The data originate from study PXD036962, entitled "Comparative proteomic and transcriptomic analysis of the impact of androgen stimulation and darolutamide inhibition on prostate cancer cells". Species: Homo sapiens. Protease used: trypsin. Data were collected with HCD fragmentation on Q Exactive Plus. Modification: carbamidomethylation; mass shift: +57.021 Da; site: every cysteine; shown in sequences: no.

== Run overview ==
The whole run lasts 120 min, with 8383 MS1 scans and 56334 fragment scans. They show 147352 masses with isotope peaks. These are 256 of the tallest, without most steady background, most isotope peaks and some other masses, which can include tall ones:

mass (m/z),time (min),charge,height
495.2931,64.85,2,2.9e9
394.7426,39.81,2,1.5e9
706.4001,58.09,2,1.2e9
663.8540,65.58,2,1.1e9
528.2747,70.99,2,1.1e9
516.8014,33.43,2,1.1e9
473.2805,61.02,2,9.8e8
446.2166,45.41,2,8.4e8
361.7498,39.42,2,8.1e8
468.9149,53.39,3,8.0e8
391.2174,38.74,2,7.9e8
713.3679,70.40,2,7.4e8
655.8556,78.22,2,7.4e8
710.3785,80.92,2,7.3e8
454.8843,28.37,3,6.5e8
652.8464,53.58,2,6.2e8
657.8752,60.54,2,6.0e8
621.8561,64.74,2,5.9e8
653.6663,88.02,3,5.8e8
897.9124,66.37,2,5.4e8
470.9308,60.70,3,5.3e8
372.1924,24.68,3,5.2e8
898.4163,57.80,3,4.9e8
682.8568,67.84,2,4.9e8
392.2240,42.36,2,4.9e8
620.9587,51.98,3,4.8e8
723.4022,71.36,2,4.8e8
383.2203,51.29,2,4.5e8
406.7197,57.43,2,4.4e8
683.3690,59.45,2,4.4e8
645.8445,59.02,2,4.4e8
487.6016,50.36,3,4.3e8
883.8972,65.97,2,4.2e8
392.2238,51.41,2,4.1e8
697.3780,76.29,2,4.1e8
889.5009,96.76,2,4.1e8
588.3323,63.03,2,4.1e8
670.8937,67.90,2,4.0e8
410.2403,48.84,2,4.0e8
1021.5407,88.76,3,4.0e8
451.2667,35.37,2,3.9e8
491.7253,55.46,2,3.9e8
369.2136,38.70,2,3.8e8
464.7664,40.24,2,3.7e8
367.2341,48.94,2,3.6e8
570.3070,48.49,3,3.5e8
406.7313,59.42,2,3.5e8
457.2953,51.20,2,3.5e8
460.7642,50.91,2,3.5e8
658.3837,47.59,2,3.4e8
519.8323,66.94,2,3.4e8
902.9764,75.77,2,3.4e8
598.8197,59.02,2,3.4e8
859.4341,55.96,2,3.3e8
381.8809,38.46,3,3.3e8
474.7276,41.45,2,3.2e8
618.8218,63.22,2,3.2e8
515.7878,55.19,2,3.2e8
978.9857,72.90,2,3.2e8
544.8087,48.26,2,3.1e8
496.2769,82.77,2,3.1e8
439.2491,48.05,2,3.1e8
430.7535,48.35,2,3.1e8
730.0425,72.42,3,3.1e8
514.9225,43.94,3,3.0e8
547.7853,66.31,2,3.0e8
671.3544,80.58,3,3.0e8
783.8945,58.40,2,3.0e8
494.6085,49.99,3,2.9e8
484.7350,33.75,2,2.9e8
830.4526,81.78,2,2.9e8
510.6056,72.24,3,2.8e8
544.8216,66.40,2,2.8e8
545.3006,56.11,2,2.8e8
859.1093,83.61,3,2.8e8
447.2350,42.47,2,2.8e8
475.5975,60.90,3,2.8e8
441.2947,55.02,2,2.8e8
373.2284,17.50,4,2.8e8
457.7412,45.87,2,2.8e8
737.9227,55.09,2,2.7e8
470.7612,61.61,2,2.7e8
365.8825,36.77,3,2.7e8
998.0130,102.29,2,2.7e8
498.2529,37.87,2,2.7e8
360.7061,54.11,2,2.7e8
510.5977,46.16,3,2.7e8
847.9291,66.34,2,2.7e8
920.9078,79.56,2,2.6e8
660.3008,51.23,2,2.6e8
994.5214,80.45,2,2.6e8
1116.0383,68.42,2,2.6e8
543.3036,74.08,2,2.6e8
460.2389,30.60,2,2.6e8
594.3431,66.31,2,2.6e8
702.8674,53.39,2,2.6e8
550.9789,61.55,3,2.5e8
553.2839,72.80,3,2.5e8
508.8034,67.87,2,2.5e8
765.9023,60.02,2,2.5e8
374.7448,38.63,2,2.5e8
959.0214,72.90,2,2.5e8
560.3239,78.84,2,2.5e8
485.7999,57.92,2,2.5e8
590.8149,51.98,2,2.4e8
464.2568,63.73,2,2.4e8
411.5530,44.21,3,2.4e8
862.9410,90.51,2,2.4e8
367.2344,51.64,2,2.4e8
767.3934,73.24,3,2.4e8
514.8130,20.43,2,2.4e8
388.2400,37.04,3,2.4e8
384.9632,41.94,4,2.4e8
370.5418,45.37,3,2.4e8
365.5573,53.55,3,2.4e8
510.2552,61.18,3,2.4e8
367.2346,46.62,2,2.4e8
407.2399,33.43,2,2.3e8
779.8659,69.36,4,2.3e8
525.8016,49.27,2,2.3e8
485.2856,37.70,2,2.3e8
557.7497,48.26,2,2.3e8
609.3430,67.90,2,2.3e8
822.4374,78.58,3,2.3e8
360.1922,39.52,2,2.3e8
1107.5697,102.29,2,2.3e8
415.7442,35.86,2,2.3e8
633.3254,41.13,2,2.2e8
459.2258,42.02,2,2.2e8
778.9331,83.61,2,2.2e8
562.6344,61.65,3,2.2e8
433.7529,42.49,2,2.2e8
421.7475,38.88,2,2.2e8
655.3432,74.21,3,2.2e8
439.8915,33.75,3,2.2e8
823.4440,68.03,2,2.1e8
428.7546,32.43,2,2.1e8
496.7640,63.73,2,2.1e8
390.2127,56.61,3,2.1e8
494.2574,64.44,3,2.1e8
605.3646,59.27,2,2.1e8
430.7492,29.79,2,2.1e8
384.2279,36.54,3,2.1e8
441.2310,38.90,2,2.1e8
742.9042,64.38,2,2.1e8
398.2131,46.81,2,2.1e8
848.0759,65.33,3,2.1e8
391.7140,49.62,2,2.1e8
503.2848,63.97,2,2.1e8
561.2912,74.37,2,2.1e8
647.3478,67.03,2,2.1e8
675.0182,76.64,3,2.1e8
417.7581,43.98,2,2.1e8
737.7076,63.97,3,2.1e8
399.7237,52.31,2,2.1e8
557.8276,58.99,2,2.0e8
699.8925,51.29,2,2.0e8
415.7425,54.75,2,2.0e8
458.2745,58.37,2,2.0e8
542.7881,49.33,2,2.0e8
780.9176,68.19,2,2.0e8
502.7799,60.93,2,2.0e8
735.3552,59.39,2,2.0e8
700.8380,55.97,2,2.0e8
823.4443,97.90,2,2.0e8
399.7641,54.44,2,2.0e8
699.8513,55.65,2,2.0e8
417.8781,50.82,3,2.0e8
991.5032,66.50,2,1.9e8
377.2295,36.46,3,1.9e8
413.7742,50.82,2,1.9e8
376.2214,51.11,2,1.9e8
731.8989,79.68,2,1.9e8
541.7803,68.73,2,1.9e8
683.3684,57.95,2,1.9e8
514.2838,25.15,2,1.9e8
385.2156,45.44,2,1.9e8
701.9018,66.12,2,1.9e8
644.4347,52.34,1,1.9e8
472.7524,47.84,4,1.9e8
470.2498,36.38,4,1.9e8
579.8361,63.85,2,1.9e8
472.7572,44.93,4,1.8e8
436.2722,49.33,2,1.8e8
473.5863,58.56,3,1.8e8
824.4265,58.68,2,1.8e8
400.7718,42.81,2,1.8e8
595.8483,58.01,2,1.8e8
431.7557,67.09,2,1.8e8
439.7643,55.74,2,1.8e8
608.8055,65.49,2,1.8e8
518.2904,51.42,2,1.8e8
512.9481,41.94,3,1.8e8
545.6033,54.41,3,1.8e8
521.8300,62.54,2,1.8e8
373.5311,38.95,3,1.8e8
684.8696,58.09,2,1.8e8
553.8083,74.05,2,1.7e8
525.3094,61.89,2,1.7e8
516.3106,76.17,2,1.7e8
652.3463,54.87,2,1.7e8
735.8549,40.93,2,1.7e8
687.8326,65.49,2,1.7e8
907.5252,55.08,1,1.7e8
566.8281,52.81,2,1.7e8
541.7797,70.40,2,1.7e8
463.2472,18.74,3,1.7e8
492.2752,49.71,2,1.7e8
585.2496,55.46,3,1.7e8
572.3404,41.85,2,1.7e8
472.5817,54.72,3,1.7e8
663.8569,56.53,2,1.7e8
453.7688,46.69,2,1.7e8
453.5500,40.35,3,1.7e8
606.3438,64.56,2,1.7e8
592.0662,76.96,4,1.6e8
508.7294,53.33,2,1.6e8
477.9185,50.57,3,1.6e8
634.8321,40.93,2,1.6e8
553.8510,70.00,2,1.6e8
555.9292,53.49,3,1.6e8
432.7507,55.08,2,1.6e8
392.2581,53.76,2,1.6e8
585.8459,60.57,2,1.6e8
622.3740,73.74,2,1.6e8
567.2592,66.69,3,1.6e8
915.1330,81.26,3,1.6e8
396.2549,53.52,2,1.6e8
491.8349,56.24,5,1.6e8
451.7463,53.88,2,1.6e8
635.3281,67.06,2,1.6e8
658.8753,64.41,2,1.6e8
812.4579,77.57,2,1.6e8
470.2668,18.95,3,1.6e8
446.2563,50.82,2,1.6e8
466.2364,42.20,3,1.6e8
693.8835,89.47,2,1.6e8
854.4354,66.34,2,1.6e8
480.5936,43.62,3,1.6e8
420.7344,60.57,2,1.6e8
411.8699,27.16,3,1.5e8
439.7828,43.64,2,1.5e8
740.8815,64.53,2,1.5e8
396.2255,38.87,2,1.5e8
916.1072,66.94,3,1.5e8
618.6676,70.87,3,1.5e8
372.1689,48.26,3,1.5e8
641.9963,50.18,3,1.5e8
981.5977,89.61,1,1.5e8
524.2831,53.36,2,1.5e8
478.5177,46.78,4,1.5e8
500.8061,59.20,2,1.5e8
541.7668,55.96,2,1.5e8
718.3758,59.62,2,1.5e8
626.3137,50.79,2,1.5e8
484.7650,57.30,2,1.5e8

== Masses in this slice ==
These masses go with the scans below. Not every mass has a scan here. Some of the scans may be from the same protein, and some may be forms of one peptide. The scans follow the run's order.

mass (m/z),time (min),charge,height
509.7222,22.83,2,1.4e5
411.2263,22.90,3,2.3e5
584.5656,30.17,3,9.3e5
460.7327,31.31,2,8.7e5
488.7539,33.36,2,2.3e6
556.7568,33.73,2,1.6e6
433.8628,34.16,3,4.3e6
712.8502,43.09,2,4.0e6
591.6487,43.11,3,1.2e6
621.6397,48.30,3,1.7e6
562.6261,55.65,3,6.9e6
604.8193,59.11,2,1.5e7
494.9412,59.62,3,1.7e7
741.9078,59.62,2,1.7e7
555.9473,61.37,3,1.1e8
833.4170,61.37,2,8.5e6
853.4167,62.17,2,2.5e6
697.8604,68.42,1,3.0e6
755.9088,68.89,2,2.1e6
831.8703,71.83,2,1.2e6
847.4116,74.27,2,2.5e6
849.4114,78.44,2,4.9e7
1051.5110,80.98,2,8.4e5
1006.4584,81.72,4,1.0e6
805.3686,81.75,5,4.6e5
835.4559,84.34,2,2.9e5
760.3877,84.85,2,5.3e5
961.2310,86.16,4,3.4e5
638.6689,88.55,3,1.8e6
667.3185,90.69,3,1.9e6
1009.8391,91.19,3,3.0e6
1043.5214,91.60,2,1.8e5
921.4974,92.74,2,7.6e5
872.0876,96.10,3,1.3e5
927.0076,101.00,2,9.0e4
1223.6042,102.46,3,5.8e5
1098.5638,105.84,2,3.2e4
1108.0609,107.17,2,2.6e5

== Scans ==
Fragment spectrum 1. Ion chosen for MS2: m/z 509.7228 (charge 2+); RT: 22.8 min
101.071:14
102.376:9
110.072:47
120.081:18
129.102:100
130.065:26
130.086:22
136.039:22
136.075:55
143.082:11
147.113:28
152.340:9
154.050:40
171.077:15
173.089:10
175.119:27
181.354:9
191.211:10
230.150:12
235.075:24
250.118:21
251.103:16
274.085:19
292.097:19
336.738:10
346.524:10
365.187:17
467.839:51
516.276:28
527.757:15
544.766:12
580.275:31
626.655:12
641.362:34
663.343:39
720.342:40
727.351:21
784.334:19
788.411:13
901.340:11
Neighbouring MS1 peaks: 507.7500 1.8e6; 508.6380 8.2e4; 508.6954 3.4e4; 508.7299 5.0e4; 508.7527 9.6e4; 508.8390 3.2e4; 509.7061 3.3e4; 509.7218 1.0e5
Peaks accounted for:
129.102: y1-H2O
580.275: y5
516.276: y5-CH4SO
147.113: y1
130.086: y1-NH3
727.351: y6
292.097: b3
274.085: b3-H2O
120.081: Imm-F
365.187: y3
101.071: Imm-Q
230.150: y2-CH4SO
Match: GSM[+15.9949]FSQAM[+15.9949]K
How sure: 98%
From: A-kinase anchor protein 10, mitochondrial (AKAP10, O43572)

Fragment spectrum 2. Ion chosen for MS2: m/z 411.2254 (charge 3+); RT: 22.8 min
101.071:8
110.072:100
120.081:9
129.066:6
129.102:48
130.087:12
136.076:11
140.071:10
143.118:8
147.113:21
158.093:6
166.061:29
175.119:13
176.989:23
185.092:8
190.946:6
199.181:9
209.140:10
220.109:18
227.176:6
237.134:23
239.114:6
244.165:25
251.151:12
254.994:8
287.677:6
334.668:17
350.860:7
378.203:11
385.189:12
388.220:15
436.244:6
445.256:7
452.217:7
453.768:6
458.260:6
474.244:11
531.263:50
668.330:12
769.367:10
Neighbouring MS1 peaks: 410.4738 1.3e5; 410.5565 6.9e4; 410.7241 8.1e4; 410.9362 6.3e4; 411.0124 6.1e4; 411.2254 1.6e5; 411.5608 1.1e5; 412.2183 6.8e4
Peaks accounted for:
110.072: Imm-H
531.263: y6
237.134: b2
334.668: y7^2
175.119: y1
251.151: HL internal
668.330: y7
385.189: y8^2
378.203: y11^3
474.244: y5
769.367: y8
209.140: a2
199.181: LL-CO internal
101.071: Imm-Q
239.114: TH internal
227.176: LL internal
158.093: y1-NH3
Match: VHLLTHGGGQGR
How sure: 99%
From: Zinc finger protein ZXDC (ZXDC, Q2QGD7)

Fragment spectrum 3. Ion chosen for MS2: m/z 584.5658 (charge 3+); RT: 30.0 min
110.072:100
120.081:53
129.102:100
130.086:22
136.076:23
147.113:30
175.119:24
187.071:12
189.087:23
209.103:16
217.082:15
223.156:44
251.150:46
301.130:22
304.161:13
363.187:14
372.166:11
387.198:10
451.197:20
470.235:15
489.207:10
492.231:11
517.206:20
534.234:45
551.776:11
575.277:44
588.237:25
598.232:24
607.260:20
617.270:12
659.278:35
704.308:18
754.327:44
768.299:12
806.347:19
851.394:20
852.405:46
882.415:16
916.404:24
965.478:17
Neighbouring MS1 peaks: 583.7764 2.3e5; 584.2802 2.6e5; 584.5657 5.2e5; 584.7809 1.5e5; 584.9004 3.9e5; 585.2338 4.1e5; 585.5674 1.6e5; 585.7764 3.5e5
Peaks accounted for:
110.072: Imm-H
120.081: Imm-F
659.278: b6
588.237: b5
598.232: y4
175.119: y1
136.076: Imm-Y
189.087: a2
517.206: b4
806.347: b7
217.082: b2
304.161: y2
768.299: y6-CH4SO
372.166: YHA internal
489.207: a4
Match: SEYHAAFNSM[+15.9949]MM[+31.9898]ER
How sure: 45%
Other possibilities: SEYHAAFNSM[+15.9949]M[+31.9898]MER (35%); SEYHAAFNSMM[+31.9898]M[+15.9949]ER (10%)
The peaks do not settle the modification site.
From: TBC1 domain family member 30 (TBC1D30, Q9Y2I9)

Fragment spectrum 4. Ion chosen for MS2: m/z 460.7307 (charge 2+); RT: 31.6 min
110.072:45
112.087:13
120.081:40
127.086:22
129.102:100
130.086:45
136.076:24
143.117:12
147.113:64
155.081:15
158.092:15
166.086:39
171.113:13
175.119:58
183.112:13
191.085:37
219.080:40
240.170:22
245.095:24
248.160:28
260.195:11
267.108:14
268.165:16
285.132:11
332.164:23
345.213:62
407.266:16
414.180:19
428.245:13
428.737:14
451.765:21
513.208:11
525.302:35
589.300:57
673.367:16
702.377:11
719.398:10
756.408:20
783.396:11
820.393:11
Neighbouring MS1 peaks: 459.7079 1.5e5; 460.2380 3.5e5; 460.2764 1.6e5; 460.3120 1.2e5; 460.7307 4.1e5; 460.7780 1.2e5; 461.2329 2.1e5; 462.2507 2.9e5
Peaks accounted for:
129.102: y1-H2O
147.113: y1
345.213: y3
589.300: y5
130.086: y1-NH3
219.080: b2
191.085: a2
525.302: y5-CH4SO
248.160: y2
332.164: b3
268.165: b3-CH4SO
155.081: b2-CH4SO
Match: M[+15.9949]ALPM[+15.9949]PTK
How sure: 99%
From: Disco-interacting protein 2 homolog B (DIP2B, Q9P265)

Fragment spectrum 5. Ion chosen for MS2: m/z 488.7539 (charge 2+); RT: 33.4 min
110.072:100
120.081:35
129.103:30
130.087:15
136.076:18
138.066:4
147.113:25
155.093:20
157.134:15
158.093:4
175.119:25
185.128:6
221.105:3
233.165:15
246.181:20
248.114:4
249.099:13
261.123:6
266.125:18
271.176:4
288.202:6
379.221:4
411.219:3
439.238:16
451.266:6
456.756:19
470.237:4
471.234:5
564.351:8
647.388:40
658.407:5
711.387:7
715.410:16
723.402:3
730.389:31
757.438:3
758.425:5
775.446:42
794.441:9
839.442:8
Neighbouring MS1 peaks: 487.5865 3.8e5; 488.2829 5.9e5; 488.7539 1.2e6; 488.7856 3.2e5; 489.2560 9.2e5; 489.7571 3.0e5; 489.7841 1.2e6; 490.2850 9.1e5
Peaks accounted for:
110.072: Imm-H
775.446: y6-CH4SO
647.388: y5-CH4SO
175.119: y1
456.756: precursor-CH4SO^2
266.125: b2
136.076: Imm-Y
249.099: b2-NH3
564.351: y4
839.442: y6
711.387: y5
451.266: y3
288.202: y2
271.176: y2-NH3
248.114: b2-H2O
158.093: y1-NH3
Match: HQM[+15.9949]LYLR
How sure: 99%
From: TBC1 domain family member 30 (TBC1D30, Q9Y2I9)

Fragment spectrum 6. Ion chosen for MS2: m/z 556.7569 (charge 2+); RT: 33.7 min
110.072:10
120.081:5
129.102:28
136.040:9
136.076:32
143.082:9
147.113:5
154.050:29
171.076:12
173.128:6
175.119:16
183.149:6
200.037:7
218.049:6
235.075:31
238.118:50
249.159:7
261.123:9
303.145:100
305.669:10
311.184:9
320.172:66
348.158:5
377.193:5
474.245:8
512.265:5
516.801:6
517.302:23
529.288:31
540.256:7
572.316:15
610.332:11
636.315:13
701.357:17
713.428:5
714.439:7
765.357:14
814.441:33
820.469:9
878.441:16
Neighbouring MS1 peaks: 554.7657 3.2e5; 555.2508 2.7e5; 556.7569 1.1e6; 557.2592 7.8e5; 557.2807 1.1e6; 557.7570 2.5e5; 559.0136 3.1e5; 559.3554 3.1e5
Peaks accounted for:
814.441: y7-CH4SO
235.075: b2
701.357: y6-CH4SO
878.441: y7
175.119: y1
572.316: y5-CH4SO
765.357: y6
636.315: y5
171.076: b2-CH4SO
348.158: b3
Match: SM[+15.9949]LESM[+15.9949]LNR
How sure: 90%
From: Zinc finger MYM-type protein 3 (ZMYM3, Q14202)

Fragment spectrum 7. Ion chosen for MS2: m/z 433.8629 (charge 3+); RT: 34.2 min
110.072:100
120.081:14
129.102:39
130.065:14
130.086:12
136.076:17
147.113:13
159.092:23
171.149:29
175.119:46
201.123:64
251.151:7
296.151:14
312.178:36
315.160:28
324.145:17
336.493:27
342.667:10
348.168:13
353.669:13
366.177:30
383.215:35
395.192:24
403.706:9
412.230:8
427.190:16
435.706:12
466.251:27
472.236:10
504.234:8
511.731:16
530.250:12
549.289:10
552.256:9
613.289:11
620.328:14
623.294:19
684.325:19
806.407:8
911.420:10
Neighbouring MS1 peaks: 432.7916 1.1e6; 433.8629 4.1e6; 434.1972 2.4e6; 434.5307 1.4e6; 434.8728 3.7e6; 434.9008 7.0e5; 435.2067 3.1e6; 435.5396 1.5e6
Peaks accounted for:
110.072: Imm-H
201.123: a2
175.119: y1
312.178: y2
383.215: y3
366.177: b3
466.251: y4-CH4SO
159.092: Imm-W
684.325: y6-CH4SO
623.294: b5
324.145: HW internal
296.151: HW-CO internal
348.168: b3-H2O
530.250: y4
613.289: y5-CH4SO
552.256: b4
251.151: LH internal
Match: DLHWAM[+15.9949]M[+15.9949]AHR
How sure: 99%
From: Disco-interacting protein 2 homolog B (DIP2B, Q9P265)

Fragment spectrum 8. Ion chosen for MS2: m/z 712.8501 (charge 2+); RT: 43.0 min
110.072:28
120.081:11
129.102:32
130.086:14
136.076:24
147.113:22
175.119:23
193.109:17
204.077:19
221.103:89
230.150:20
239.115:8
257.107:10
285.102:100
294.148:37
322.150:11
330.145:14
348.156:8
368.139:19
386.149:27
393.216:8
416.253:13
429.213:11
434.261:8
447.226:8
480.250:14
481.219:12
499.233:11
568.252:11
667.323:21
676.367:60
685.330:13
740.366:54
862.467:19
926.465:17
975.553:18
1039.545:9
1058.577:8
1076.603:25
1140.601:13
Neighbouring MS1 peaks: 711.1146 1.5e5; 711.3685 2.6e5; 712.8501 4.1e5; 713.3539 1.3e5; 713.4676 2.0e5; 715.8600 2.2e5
Peaks accounted for:
285.102: b2
221.103: b2-CH4SO
676.367: y6-CH4SO
740.366: y6
294.148: y2
129.102: y1-H2O
110.072: Imm-H
386.149: b3
1076.603: y10-CH4SO
136.076: Imm-Y
147.113: y1
667.323: b6-H2O
230.150: y2-CH4SO
368.139: b3-H2O
862.467: y8-CH4SO
975.553: y9-CH4SO
926.465: y8
480.250: y4
330.145: PYS-H2O internal
130.086: y1-NH3
685.330: b6
1140.601: y10
416.253: y4-CH4SO
481.219: b4-H2O
322.150: b3-CH4SO
499.233: b4
568.252: b5-H2O
257.107: a2
1039.545: y9
239.115: HT internal
447.226: SVPY internal
348.156: PYS internal
393.216: y3
Match: M[+15.9949]HTISVPYSVM[+15.9949]K
How sure: 99%
From: Disco-interacting protein 2 homolog B (DIP2B, Q9P265)

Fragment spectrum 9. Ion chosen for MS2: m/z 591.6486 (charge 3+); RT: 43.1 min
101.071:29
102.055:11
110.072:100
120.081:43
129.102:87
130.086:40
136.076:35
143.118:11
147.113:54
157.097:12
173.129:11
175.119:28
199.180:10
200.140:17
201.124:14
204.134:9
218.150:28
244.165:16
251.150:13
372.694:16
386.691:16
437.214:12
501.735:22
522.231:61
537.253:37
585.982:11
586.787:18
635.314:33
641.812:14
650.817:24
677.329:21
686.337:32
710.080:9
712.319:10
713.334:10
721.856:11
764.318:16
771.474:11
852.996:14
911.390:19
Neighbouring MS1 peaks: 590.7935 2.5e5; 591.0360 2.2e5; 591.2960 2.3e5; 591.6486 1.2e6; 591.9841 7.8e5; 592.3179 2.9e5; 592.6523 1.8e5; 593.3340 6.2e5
Peaks accounted for:
110.072: Imm-H
129.102: y1-H2O
522.231: b4
147.113: y1
130.086: y1-NH3
537.253: b9^2
136.076: Imm-Y
635.314: b5
686.337: b12^2
101.071: Imm-Q
218.150: y2
650.817: b11^2
501.735: b8^2
677.329: b12-H2O^2
586.787: b10^2
200.140: y2-H2O
386.691: b6^2
201.124: y2-NH3
641.812: b11-H2O^2
251.150: IH internal
437.214: b7^2
721.856: b13^2
771.474: y8
102.055: Imm-E
713.334: b13-NH3^2
Match: YRSDIHTEAVQAALAK
How sure: 99%
From: Disco-interacting protein 2 homolog B (DIP2B, Q9P265)

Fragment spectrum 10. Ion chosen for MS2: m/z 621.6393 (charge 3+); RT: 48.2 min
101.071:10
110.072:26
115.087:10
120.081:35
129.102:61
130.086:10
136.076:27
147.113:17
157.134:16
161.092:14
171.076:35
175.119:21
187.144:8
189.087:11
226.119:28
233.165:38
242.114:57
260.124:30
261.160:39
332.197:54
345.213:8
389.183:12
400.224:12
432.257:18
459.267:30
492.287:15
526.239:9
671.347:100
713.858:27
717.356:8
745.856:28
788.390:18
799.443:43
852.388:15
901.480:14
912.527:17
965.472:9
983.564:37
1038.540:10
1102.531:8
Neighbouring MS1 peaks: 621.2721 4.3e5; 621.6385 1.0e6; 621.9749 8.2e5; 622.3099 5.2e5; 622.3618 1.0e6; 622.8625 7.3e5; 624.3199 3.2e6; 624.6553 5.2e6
Peaks accounted for:
242.114: b3-H2O
171.076: b2-H2O
260.124: b3
745.856: y13^2
713.858: y13-CH4SO^2
136.076: Imm-Y
110.072: Imm-H
175.119: y1
788.390: y8-CH4SO
432.257: y4
852.388: y8
161.092: a2
901.480: y9-CH4SO
389.183: PQY internal
189.087: b2
101.071: Imm-Q
526.239: PQYH internal
965.472: y9
717.356: y7-CH4SO
1102.531: y10
Match: TSAIPQYHLAM[+15.9949]SDGSIR
How sure: 99%
From: Zinc finger MYM-type protein 4 (ZMYM4, Q5VZL5)

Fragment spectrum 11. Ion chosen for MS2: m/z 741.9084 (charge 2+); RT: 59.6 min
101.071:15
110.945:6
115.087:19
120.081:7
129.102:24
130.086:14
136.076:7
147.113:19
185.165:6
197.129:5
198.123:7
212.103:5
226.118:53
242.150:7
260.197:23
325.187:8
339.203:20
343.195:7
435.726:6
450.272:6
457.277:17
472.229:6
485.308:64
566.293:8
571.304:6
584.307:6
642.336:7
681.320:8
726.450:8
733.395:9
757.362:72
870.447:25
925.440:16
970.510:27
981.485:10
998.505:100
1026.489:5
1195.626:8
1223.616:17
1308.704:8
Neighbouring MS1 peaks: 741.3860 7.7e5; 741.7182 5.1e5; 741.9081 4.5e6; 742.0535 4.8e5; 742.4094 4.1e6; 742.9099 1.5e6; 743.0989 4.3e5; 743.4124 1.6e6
Peaks accounted for:
998.505: b8
757.362: b6
485.308: y4
226.118: QP internal
970.510: a8
870.447: b7
129.102: y1-H2O
260.197: y2
339.203: LQP internal
147.113: y1
1223.616: b10
101.071: Imm-Q
130.086: y1-NH3
981.485: b8-NH3
733.395: precursor-NH3^2
726.450: y6
1195.626: a10
1308.704: y11-H2O
198.123: QP-CO internal
642.336: b5
242.150: LQ internal
435.726: b7^2
472.229: b3
571.304: b4
Match: RWEVADLQPQLK
How sure: 99%
From: Cytochrome b-c1 complex subunit 2, mitochondrial (UQCRC2, P22695)

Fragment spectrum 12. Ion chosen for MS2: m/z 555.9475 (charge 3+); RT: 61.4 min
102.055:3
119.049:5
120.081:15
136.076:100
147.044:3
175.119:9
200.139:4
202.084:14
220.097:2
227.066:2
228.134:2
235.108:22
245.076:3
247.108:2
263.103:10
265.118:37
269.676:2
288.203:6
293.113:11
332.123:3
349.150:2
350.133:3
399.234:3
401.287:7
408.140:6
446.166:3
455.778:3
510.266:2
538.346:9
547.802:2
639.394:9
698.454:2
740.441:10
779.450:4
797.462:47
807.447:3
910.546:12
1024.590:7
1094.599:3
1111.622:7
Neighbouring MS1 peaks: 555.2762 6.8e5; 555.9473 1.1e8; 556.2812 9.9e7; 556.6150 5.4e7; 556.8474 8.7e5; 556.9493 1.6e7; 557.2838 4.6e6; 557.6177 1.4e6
Peaks accounted for:
136.076: Imm-Y
797.462: y7
265.118: a2
235.108: FS internal
120.081: Imm-F
202.084: SN internal
910.546: y8
293.113: b2
263.103: DF internal
740.441: y6
175.119: y1
639.394: y5
538.346: y4
1111.622: y10
401.287: y3
1024.590: y9
408.140: b3
288.203: y2
779.450: y7-H2O
200.139: NL-CO internal
245.076: ED internal
332.123: DFS-H2O internal
399.234: y7^2
455.778: y8^2
102.055: Imm-E
1094.599: y10-NH3
350.133: DFS internal
227.066: ED-H2O internal
547.802: y10-NH3^2
228.134: NL internal
269.676: y4^2
349.150: FSN internal
Match: YEDFSNLGTTHLLR
How sure: 99%
From: Cytochrome b-c1 complex subunit 2, mitochondrial (UQCRC2, P22695)

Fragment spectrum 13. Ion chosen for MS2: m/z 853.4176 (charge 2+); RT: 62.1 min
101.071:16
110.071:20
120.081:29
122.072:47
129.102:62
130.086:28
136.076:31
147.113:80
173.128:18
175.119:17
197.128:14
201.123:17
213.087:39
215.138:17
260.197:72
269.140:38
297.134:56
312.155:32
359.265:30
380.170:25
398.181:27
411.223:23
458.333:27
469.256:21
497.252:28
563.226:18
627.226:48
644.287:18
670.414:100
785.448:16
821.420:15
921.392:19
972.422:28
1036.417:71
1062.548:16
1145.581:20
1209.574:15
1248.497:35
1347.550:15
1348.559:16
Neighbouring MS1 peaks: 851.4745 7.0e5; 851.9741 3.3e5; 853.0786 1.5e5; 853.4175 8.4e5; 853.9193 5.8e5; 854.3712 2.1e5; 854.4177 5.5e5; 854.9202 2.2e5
Peaks accounted for:
670.414: y6
147.113: y1
260.197: y2
1036.417: b8
129.102: y1-H2O
213.087: DP internal
1248.497: b10
312.155: PDV internal
136.076: Imm-Y
359.265: y3
120.081: Imm-F
130.086: y1-NH3
458.333: y4
411.223: PDVV internal
110.071: Imm-H
921.392: b7
644.287: b5
785.448: y7
1062.548: y9
Match: HFT[+27.9949]VMNYDPDVVLK
How sure: 20%
Other possibilities: [+27.9949]-HFTVMNYDPDVVLK (15%); something else (65%)
The peaks do not settle the modification site.
From: Tubulin--tyrosine ligase-like protein 12 (TTLL12, Q14166), if the peptide is right

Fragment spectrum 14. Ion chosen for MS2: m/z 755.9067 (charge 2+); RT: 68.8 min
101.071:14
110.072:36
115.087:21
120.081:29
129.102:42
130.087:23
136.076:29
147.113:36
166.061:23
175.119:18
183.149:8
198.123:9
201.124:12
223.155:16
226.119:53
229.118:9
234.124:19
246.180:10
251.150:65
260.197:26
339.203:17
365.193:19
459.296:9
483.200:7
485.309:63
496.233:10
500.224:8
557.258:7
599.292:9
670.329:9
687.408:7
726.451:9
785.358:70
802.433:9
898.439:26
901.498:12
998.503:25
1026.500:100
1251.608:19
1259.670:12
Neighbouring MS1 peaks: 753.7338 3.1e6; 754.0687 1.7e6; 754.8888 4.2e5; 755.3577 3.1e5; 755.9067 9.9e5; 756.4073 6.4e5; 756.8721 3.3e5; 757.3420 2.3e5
Relative to scan 11, the neutral mass is about 28.00 Da heavier. Recurring here: that scan's y1, y2, y4 and y6. Moved by the same mass: scan 11's b3 to 500.224, b4 to 599.292, b5 to 670.329, b6 to 785.358, b7 to 898.439.
Peaks accounted for:
1026.500: b8
785.358: b6
485.309: y4
226.119: QP internal
129.102: y1-H2O
147.113: y1
260.197: y2
898.439: b7
998.503: a8
130.087: y1-NH3
1251.608: b10
339.203: LQP internal
101.071: Imm-Q
201.124: EV-CO internal
726.451: y6
599.292: b4
198.123: QP-CO internal
670.329: b5
229.118: EV internal
500.224: b3
483.200: b3-NH3
Match: [+27.9949]-RWEVADLQPQLK
How sure: 80%
Other possibilities: something else (20%)
From: Cytochrome b-c1 complex subunit 2, mitochondrial (UQCRC2, P22695), if the peptide is right

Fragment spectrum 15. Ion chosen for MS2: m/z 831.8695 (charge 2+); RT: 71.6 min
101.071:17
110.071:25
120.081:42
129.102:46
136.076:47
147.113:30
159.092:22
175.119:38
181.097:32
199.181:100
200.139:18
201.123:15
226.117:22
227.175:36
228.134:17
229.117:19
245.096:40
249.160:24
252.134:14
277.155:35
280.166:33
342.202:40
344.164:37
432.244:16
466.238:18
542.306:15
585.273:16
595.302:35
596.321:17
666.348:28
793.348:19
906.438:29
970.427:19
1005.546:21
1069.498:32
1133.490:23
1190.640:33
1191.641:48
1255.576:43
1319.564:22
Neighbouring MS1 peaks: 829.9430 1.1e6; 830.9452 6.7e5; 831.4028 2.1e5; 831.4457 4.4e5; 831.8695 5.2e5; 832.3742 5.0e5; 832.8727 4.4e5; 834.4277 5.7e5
Peaks accounted for:
136.076: Imm-Y
1255.576: y10-CH4SO
120.081: Imm-F
245.096: b2
175.119: y1
344.164: b3
280.166: b3-CH4SO
181.097: b2-CH4SO
1069.498: y9-CH4SO
1133.490: y9
159.092: Imm-W
1319.564: y10
970.427: y8
793.348: y7-CH4SO
466.238: y4
Match: M[+15.9949]PVWYIM[+15.9949]DEFGSR
How sure: 99%
From: Tubulin--tyrosine ligase-like protein 12 (TTLL12, Q14166)

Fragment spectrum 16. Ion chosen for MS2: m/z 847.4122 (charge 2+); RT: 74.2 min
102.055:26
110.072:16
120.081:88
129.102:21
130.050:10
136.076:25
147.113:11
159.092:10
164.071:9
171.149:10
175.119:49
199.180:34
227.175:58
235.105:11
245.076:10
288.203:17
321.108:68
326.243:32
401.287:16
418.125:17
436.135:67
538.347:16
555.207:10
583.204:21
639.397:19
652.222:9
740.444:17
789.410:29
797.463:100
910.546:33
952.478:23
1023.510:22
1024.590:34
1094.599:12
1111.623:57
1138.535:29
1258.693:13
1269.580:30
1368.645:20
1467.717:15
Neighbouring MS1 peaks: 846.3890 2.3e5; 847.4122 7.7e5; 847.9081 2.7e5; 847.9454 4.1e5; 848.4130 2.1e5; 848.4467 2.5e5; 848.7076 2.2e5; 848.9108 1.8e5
Compared with scan 12, the neutral mass is about 27.99 Da heavier. Shared peaks include that scan's y3, y4, y5, y6, y7, y8, y9 and y10. Moved by the same mass: that scan's b2 to 321.108, b3 to 436.135.
Peaks accounted for:
797.463: y7
120.081: Imm-F
321.108: b2
436.135: b3
227.175: LL internal
1111.623: y10
175.119: y1
1024.590: y9
199.180: LL-CO internal
910.546: y8
102.055: Imm-E
136.076: Imm-Y
583.204: b4
639.397: y5
288.203: y2
740.444: y6
418.125: b3-H2O
110.072: Imm-H
538.347: y4
401.287: y3
1258.693: y11
1094.599: y10-NH3
555.207: a4
245.076: ED internal
164.071: a1
652.222: b5-H2O
Match: [+27.9949]-YEDFSNLGTTHLLR
How sure: 85%
Other possibilities: something else (15%)
From: Cytochrome b-c1 complex subunit 2, mitochondrial (UQCRC2, P22695)

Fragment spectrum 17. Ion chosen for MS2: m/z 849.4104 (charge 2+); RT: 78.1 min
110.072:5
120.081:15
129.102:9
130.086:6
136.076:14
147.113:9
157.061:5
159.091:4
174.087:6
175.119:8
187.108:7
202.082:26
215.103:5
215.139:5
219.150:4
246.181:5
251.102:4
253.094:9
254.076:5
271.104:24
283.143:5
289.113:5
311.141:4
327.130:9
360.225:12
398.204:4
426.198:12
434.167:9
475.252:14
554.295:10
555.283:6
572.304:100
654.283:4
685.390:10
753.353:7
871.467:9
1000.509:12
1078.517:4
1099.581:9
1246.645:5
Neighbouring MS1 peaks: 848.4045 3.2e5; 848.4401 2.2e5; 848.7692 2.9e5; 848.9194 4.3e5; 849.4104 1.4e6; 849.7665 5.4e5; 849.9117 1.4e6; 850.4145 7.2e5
Peaks accounted for: -
Match: unassigned

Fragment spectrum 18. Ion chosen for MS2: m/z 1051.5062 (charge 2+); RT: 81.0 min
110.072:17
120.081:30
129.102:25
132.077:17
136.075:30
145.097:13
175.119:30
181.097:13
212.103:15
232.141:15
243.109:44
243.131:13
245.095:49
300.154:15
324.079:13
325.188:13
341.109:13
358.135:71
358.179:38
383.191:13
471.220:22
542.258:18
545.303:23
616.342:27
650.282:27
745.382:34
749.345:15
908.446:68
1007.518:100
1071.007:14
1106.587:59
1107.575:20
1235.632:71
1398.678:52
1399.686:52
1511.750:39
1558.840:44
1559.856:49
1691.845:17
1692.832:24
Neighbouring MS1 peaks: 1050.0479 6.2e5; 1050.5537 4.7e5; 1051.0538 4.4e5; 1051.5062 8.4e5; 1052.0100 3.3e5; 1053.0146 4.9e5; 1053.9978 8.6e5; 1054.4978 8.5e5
Peaks accounted for:
1007.518: y9
1235.632: y11
908.446: y8
1106.587: y10
1399.686: y12 13C
1398.678: y12
245.095: PM[+15.9949] internal
1511.750: y13
358.179: PM[+15.9949]L internal
745.382: y7
175.119: y1
136.075: Imm-Y
616.342: y6
650.282: PM[+15.9949]LYE internal
545.303: y5
145.097: a2
Match: ATSSPM[+15.9949]LYEVVYEAGALER
How sure: 99%
From: Cyclic AMP-responsive element-binding protein 3-like protein 4 (CREB3L4, Q8TEY5)

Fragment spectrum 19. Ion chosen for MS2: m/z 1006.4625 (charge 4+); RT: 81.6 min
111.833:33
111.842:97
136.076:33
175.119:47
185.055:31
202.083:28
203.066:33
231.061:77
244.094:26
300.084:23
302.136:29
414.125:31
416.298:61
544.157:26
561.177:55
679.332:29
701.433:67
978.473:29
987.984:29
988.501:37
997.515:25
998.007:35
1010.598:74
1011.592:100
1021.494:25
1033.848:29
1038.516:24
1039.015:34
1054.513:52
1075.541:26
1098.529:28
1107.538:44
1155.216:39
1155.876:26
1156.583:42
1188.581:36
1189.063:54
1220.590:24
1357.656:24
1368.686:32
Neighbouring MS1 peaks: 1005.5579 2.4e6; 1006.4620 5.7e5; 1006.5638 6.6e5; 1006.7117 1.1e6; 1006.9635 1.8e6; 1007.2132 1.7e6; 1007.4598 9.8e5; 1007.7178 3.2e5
Peaks accounted for:
231.061: b2
701.433: y6
416.298: y3
561.177: b5
1054.513: y27^3
175.119: y1
1156.583: y20-CH4SO^2
1188.581: y20^2
1039.015: y18^2 13C
203.066: a2
136.076: Imm-Y
414.125: b4-H2O
679.332: y11^2
987.984: y17^2
978.473: y25^3
302.136: SDV internal
202.083: SN internal
1098.529: y19-NH3^2
544.157: b5-NH3
244.094: NE internal
1021.494: y26^3
1038.516: y18^2
1220.590: y10
1357.656: y11
300.084: b3-H2O
Match: DDSNESDVVESLDEIYHTGTFAQIHEM[+15.9949]QDLGDKLR
How sure: 90%
From: Lon protease homolog, mitochondrial (LONP1, P36776)

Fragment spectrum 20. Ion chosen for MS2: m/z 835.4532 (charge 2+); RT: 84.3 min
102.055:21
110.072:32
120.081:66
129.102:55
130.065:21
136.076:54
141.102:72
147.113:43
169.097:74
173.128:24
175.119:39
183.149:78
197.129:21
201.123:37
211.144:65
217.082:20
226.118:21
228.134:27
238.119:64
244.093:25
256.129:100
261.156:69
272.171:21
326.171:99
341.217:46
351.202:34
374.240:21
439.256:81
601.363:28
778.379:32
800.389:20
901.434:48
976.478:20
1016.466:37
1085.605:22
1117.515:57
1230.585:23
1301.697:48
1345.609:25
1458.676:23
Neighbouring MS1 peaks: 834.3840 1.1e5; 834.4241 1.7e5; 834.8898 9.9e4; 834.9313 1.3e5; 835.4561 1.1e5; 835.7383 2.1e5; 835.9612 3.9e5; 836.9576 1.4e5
Peaks accounted for:
256.129: b3
169.097: b2
141.102: a2
261.156: y2
238.119: b3-H2O
129.102: y1-H2O
1301.697: y11
341.217: LLN internal
147.113: y1
351.202: b4-H2O
601.363: y5
228.134: a3
374.240: y3
102.055: Imm-E
Match: PASISEEELLNLINK
How sure: 99%
From: Bifunctional methylenetetrahydrofolate dehydrogenase/cyclohydrolase, mitochondrial (MTHFD2, P13995)

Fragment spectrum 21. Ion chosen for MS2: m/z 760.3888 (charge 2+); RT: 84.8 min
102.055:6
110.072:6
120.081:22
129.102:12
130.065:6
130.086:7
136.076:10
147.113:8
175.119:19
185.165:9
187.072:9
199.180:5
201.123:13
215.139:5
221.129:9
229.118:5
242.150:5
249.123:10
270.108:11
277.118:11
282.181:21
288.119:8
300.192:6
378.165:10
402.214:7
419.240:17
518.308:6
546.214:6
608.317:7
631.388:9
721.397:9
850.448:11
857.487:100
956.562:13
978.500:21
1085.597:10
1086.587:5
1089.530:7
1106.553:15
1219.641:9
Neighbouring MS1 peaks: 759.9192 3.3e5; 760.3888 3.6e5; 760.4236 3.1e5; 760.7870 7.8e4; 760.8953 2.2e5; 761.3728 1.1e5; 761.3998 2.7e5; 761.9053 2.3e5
Peaks accounted for:
857.487: y7
120.081: Imm-F
175.119: y1
419.240: y3
956.562: y8
270.108: b3-H2O
277.118: FE internal
249.123: TF internal
1085.597: y9
378.165: ETF internal
187.072: b2
631.388: y5
221.129: TF-CO internal
288.119: b3
402.214: y3-NH3
518.308: y4
102.055: Imm-E
546.214: b5-H2O
229.118: EV internal
Match: GETFEVPEIVPFR
How sure: 90%
From: Serine/threonine-protein kinase ATR (ATR, Q13535)
Likely co-fragmented peptide: LSVLQQELNAFTR, 2+, precursor 759.92. Ions: b2 201.123, b3 300.192, y5 608.317, y6 721.397, y8 978.500, y9 1106.553, y10 1219.641

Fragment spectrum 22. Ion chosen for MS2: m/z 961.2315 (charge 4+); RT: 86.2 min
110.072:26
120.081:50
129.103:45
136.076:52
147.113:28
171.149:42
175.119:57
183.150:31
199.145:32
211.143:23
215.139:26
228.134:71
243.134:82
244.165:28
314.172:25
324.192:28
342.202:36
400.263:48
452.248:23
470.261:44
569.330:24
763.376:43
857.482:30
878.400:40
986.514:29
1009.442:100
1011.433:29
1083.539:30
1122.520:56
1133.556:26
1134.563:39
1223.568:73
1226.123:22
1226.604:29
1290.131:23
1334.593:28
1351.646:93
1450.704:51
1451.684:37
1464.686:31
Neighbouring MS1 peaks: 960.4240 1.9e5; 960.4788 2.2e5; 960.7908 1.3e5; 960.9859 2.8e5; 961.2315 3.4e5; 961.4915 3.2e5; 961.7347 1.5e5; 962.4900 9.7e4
Peaks accounted for:
175.119: y1
136.076: Imm-Y
400.263: y3
171.149: a2
342.202: VLE internal
199.145: b2
857.482: y7
986.514: y8
324.192: VLE-H2O internal
110.072: Imm-H
1133.556: y20^2
314.172: b3
Match: VVDNPIYLSDM[+15.9949]GAALTGAESHELQDVLEETNIPKR selected as M+1
How sure: 25%
Other possibilities: VVDNPIYLSDM[+15.9949]GAALTGAESHELQ[+0.9840]DVLEETNIPKR (25%); something else (50%)
The extra dalton could be deamidation or an isotope peak.
From: Lon protease homolog, mitochondrial (LONP1, P36776), if the peptide is right

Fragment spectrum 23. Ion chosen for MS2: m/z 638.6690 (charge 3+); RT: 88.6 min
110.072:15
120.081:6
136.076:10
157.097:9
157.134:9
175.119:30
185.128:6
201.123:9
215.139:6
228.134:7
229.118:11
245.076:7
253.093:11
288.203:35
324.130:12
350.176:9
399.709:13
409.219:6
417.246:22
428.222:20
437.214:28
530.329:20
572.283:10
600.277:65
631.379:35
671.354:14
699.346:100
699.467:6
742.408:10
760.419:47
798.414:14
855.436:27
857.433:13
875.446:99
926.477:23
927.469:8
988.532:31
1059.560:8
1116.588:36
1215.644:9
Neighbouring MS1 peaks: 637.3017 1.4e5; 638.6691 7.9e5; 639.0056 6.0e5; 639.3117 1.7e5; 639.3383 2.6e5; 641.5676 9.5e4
Peaks accounted for:
699.346: b6
875.446: y7
600.277: b5
760.419: y6
1116.588: y10
288.203: y2
631.379: y5
988.532: y8
175.119: y1
437.214: b4
855.436: b8
926.477: b9
417.246: y3
428.222: b8^2
530.329: y4
110.072: Imm-H
671.354: a6
798.414: b7
857.433: y7-H2O
399.709: b7^2
324.130: b3
229.118: LD internal
253.093: b2
742.408: y6-H2O
572.283: a5
136.076: Imm-Y
350.176: b6^2
201.123: LD-CO internal
157.134: AL-CO internal
157.097: VG internal
1059.560: y9
228.134: VGA internal
245.076: DE internal
409.219: a4
215.139: TL internal
185.128: AL internal
Match: HDALYVVGALDETLELR
How sure: 99%
From: Disco-interacting protein 2 homolog B (DIP2B, Q9P265)

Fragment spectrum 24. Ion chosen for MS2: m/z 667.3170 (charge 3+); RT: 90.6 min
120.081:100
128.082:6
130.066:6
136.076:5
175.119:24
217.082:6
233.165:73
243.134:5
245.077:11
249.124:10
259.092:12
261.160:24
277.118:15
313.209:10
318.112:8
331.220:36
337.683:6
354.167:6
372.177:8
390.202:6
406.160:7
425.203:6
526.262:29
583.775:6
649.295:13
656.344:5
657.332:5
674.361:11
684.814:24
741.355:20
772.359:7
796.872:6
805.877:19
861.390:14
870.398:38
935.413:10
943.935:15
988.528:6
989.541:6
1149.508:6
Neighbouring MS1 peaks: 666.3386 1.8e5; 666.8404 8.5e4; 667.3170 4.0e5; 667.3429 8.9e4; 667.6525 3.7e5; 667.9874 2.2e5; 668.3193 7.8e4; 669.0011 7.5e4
Peaks accounted for:
120.081: Imm-F
233.165: a2
870.398: y14^2
331.220: y2
526.262: y8^2
261.160: b2
175.119: y1
684.814: y11^2
741.355: y12^2
805.877: y13^2
277.118: FE internal
943.935: y15^2
861.390: y14-H2O^2
649.295: y10^2
259.092: EE internal
674.361: y5
245.077: DE internal
249.124: FE-CO internal
935.413: y7-NH3
313.209: y2-H2O
318.112: AMD internal
372.177: EEL internal
772.359: y6-NH3
406.160: FEE internal
583.775: y9^2
796.872: y13-H2O^2
217.082: DE-CO internal
354.167: EEL-H2O internal
390.202: b3
1149.508: y9-NH3
337.683: y5^2
243.134: EL internal
657.332: y5-NH3
136.076: Imm-Y
656.344: y5-H2O
Match: LFEELAMDVYDEVDRR
How sure: 99%
From: ARF GTPase-activating protein GIT1 (GIT1, Q9Y2X7) (or a close relative)

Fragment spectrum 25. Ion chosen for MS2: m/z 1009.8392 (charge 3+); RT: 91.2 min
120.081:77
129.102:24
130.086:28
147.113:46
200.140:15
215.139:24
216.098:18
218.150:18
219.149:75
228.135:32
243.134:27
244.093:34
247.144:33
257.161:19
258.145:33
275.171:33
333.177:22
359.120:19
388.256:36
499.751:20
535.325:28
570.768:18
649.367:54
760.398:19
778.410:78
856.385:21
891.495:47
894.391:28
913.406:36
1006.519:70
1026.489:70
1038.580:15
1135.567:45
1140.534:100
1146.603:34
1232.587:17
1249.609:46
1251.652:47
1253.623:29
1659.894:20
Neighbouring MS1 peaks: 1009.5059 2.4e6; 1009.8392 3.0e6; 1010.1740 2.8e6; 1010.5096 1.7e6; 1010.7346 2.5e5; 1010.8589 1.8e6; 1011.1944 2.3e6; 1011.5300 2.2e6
Peaks accounted for:
120.081: Imm-F
1006.519: y17^2
147.113: y1
275.171: y2
258.145: y2-NH3
130.086: y1-NH3
129.102: y1-H2O
257.161: y2-H2O
Match: IMQQETSVPTLKQGLETFKPDYSEQK selected as M+2
How sure: 30%
Other possibilities: something else (70%)

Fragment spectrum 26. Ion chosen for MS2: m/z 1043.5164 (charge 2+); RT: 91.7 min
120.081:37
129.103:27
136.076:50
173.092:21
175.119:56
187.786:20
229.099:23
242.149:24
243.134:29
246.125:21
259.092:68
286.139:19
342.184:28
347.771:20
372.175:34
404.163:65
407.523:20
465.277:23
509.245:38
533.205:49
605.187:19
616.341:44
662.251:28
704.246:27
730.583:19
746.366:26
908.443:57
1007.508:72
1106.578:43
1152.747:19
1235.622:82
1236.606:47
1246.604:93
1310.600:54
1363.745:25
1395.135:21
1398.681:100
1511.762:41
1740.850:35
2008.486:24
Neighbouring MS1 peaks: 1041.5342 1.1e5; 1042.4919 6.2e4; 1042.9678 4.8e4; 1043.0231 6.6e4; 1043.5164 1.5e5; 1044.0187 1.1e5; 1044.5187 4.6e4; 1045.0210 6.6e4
Compared with scan 18, the neutral mass is about 15.98 Da lighter. The peaks in common include that scan's y1, y6, y8, y9, y10, y11, y12 and y13.
Peaks accounted for:
1398.681: y12
1235.622: y11
1007.508: y9
908.443: y8
175.119: y1
136.076: Imm-Y
616.341: y6
1106.578: y10
1511.762: y13
342.184: PML internal
242.149: GAL internal
173.092: b2
Match: ATSSPMLYEVVYEAGALER
How sure: 99%
From: Cyclic AMP-responsive element-binding protein 3-like protein 4 (CREB3L4, Q8TEY5)

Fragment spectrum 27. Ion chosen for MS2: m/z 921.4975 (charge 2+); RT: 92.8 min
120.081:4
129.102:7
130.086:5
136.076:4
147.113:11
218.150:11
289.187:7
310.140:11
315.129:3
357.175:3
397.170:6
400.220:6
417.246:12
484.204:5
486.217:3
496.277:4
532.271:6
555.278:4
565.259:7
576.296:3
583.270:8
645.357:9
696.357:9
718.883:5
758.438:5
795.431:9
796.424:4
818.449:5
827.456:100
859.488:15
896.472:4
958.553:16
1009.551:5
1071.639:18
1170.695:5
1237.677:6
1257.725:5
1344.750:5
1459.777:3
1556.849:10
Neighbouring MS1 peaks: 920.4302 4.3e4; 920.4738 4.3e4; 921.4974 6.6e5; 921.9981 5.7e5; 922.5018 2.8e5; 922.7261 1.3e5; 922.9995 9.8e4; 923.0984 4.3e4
Peaks accounted for:
827.456: y16^2
1071.639: y10
958.553: y9
859.488: y8
417.246: y4
218.150: y2
310.140: PPD internal
147.113: y1
1556.849: y15
645.357: y6
583.270: PPDSSV internal
289.187: y3
129.102: y1-H2O
400.220: y4-NH3
532.271: y5
397.170: SPPD internal
758.438: y7
130.086: y1-NH3
1170.695: y11
484.204: PPDSS internal
1257.725: y12
818.449: y16-H2O^2
357.175: LDQ internal
486.217: PDSSV internal
315.129: DQA internal
Match: TSPPDSSVIVTLLDQAAK
How sure: 99%
From: NAD-dependent protein deacetylase sirtuin-1 (SIRT1, Q96EB6)

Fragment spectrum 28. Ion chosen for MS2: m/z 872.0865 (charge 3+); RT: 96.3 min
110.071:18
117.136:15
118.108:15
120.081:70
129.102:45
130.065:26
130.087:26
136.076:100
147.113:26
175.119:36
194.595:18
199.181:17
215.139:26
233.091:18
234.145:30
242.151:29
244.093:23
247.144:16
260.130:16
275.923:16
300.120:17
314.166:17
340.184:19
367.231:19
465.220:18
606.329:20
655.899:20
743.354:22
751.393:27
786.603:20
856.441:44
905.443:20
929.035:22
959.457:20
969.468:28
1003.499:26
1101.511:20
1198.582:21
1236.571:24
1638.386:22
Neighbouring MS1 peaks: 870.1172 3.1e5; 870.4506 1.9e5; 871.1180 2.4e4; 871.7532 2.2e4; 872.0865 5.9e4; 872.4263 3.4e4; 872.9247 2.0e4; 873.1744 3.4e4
Peaks accounted for:
136.076: Imm-Y
120.081: Imm-F
129.102: y1-H2O
856.441: b7
234.145: y2
969.468: y9
751.393: y7
1003.499: b8
130.087: y1-NH3
147.113: y1
1236.571: b10-NH3
244.093: EN internal
743.354: b6
Match: KEEENLLFYSVYEAM[+15.9949]AFAEVSK selected as M+1
How sure: 90%
From: Sulfate transporter (SLC26A2, P50443)

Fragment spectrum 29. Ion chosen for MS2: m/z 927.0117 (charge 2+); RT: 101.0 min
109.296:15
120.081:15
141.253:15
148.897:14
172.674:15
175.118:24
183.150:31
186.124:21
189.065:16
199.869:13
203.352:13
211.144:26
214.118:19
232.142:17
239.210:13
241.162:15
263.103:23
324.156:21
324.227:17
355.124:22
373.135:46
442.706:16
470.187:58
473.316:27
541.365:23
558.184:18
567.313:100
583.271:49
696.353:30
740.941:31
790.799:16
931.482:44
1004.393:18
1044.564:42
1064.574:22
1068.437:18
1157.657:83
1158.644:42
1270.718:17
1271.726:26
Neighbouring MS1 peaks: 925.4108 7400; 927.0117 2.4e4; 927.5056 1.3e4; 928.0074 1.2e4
Peaks accounted for:
1157.657: y10
470.187: b4
583.271: b5
373.135: b3
931.482: y8
1044.564: y9
183.150: PL-CO internal
740.941: y13^2
696.353: b6
473.316: y4
211.144: PL internal
1271.726: y11 13C
175.118: y1
355.124: b3-H2O
324.227: PLI internal
1270.718: y11
232.142: y2
Match: [+27.9949]-TENPLILIDEVDKIGR
How sure: 90%
From: Lon protease homolog, mitochondrial (LONP1, P36776)

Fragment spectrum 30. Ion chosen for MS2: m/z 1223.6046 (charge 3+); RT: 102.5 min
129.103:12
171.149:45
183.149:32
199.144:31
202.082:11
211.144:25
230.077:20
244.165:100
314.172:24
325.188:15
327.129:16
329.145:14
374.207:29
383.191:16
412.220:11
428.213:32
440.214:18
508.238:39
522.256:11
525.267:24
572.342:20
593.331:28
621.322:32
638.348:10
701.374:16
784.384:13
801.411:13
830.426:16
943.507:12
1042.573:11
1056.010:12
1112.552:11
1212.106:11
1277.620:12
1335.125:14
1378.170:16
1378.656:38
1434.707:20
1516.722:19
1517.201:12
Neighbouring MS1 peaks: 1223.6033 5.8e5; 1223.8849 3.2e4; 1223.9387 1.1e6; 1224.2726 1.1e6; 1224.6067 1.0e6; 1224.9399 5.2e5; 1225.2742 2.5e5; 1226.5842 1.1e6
Peaks accounted for:
244.165: y2
171.149: a2
508.238: b5-NH3
428.213: b4
183.149: PI-CO internal
621.322: b6-NH3
199.144: b2
374.207: PIY internal
211.144: PI internal
525.267: b5
314.172: b3
230.077: DN internal
572.342: y5
1434.707: y27^2
440.214: DNPI internal
701.374: y6
327.129: DNP internal
1378.170: y26^2
830.426: y7
325.188: NPI internal
329.145: VDN internal
784.384: b7-NH3
801.411: b7
943.507: y8
129.103: y1-H2O
202.082: DN-CO internal
1042.573: y9
638.348: b6
Match: VVDNPIYLSDMGAALTGAESHELQDVLEETNIPK
How sure: 90%
From: Lon protease homolog, mitochondrial (LONP1, P36776)

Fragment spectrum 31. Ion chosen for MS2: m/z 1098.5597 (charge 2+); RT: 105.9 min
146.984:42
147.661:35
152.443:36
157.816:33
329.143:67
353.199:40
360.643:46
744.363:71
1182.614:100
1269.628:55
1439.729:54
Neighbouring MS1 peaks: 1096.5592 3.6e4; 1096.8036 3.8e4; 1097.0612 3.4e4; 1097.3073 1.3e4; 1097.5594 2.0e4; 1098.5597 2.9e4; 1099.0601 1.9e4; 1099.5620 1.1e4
Peaks accounted for:
1182.614: y10
744.363: y6
329.143: b3
1269.628: y11
1439.729: y13
Match: NDVLDSLGISPDLLPED[-18.0106]FVR
How sure: 30%
Other possibilities: NDVLDSLGISPDLLPE[-18.0106]DFVR (5%); something else (65%)
The peaks do not settle the modification site.
From: SUMO-activating enzyme subunit 1 (SAE1, Q9UBE0), if the peptide is right

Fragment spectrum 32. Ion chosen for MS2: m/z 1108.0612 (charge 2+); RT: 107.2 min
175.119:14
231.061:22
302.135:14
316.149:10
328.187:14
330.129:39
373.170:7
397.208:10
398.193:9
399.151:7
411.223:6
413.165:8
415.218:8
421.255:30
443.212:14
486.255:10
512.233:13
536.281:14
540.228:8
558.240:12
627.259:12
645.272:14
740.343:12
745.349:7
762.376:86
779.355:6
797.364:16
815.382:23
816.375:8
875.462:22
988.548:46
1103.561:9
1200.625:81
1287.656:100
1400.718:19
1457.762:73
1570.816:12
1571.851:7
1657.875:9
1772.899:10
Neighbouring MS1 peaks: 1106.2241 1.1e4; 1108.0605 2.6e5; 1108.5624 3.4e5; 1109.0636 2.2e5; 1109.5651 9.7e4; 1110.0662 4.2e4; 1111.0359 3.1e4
Peaks accounted for:
1287.656: y11
762.376: y6
1200.625: y10
1457.762: y13
988.548: y8
330.129: b3
421.255: y3
815.382: b8
875.462: y7
231.061: b2
797.364: b8-H2O
328.187: DVL internal
175.119: y1
536.281: y4
645.272: b6
302.135: a3
443.212: b4
558.240: b5
627.259: b6-H2O
740.343: b7-H2O
316.149: LDS internal
1772.899: y16
1657.875: y15
1103.561: y9
415.218: a4
540.228: b5-H2O
373.170: DSLG internal
745.349: y6-NH3
Match: N[+0.9840]DVLDSLGISPDLLPEDFVR
How sure: 99%
From: SUMO-activating enzyme subunit 1 (SAE1, Q9UBE0)

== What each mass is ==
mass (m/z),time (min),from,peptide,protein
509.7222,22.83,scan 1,GSM[+15.9949]FSQAM[+15.9949]K,AKAP10
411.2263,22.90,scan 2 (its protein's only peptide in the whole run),VHLLTHGGGQGR,ZXDC (rests on one peptide)
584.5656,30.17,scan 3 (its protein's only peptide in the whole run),SEYHAAFNSM[+15.9949]MM[+31.9898]ER (site uncertain),TBC1D30 (rests on one peptide)
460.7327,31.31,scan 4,M[+15.9949]ALPM[+15.9949]PTK,DIP2B
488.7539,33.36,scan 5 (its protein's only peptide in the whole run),HQM[+15.9949]LYLR,TBC1D30 (rests on one peptide)
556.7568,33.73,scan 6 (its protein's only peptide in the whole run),SM[+15.9949]LESM[+15.9949]LNR,ZMYM3 (rests on one peptide)
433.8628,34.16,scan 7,DLHWAM[+15.9949]M[+15.9949]AHR,DIP2B
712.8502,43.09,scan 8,M[+15.9949]HTISVPYSVM[+15.9949]K,DIP2B
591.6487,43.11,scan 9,YRSDIHTEAVQAALAK,DIP2B
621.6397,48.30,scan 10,TSAIPQYHLAM[+15.9949]SDGSIR,ZMYM4
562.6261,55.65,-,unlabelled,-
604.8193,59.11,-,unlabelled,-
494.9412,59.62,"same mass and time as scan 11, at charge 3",RWEVADLQPQLK,UQCRC2
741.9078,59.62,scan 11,RWEVADLQPQLK,UQCRC2
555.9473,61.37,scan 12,YEDFSNLGTTHLLR,UQCRC2
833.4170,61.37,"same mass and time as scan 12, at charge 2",YEDFSNLGTTHLLR,UQCRC2
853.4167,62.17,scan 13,HFT[+27.9949]VMNYDPDVVLK (only a guess),"TTLL12, if the peptide is right"
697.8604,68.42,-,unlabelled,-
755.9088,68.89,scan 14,[+27.9949]-RWEVADLQPQLK (uncertain),"UQCRC2, if the peptide is right"
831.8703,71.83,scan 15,M[+15.9949]PVWYIM[+15.9949]DEFGSR,TTLL12
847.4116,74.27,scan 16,[+27.9949]-YEDFSNLGTTHLLR,UQCRC2
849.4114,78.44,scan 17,unlabelled,-
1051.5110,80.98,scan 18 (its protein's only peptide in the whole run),ATSSPM[+15.9949]LYEVVYEAGALER,CREB3L4 (rests on one peptide)
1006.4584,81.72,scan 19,DDSNESDVVESLDEIYHTGTFAQIHEM[+15.9949]QDLGDKLR,LONP1
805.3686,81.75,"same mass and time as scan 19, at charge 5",DDSNESDVVESLDEIYHTGTFAQIHEM[+15.9949]QDLGDKLR,LONP1
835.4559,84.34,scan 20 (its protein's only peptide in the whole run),PASISEEELLNLINK,MTHFD2 (rests on one peptide)
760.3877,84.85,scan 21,GETFEVPEIVPFR,ATR
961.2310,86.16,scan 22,VVDNPIYLSDM[+15.9949]GAALTGAESHELQDVLEETNIPKR selected as M+1 (only a guess),"LONP1, if the peptide is right"
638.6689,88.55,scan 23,HDALYVVGALDETLELR,DIP2B
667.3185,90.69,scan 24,LFEELAMDVYDEVDRR,GIT1 (or a close relative)
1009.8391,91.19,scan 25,IMQQETSVPTLKQGLETFKPDYSEQK selected as M+2 (only a guess),-
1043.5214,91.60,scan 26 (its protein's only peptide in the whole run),ATSSPMLYEVVYEAGALER,CREB3L4 (rests on one peptide)
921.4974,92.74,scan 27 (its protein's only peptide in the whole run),TSPPDSSVIVTLLDQAAK,SIRT1 (rests on one peptide)
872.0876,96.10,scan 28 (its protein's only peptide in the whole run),KEEENLLFYSVYEAM[+15.9949]AFAEVSK selected as M+1,SLC26A2 (rests on one peptide)
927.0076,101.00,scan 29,[+27.9949]-TENPLILIDEVDKIGR,LONP1
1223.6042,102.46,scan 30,VVDNPIYLSDMGAALTGAESHELQDVLEETNIPK,LONP1
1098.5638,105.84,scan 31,NDVLDSLGISPDLLPED[-18.0106]FVR (only a guess),"SAE1, if the peptide is right"
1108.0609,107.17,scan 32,N[+0.9840]DVLDSLGISPDLLPEDFVR,SAE1

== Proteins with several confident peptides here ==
- Scans 3 and 5: 2 peptides of TBC1 domain family member 30 (TBC1D30, Q9Y2I9). These scans cover residues 151-157 and 619-632 of its 924 residues.
- Scans 4, 7, 8, 9 and 23: 5 peptides of Disco-interacting protein 2 homolog B (DIP2B, Q9P265). These scans cover residues 98-113, 119-126, 579-590, 614-623 and 1454-1470 of its 1576 residues.
- Scans 11, 12 and 16: 2 peptides of Cytochrome b-c1 complex subunit 2, mitochondrial (UQCRC2, P22695). These scans cover residues 71-84 and 148-159 of its 453 residues. Scan 14 may belong here too.
- Scans 19, 29 and 30: 3 peptides of Lon protease homolog, mitochondrial (LONP1, P36776). These scans cover residues 171-205, 324-357 and 582-597 of its 959 residues. Scan 22 may belong here too.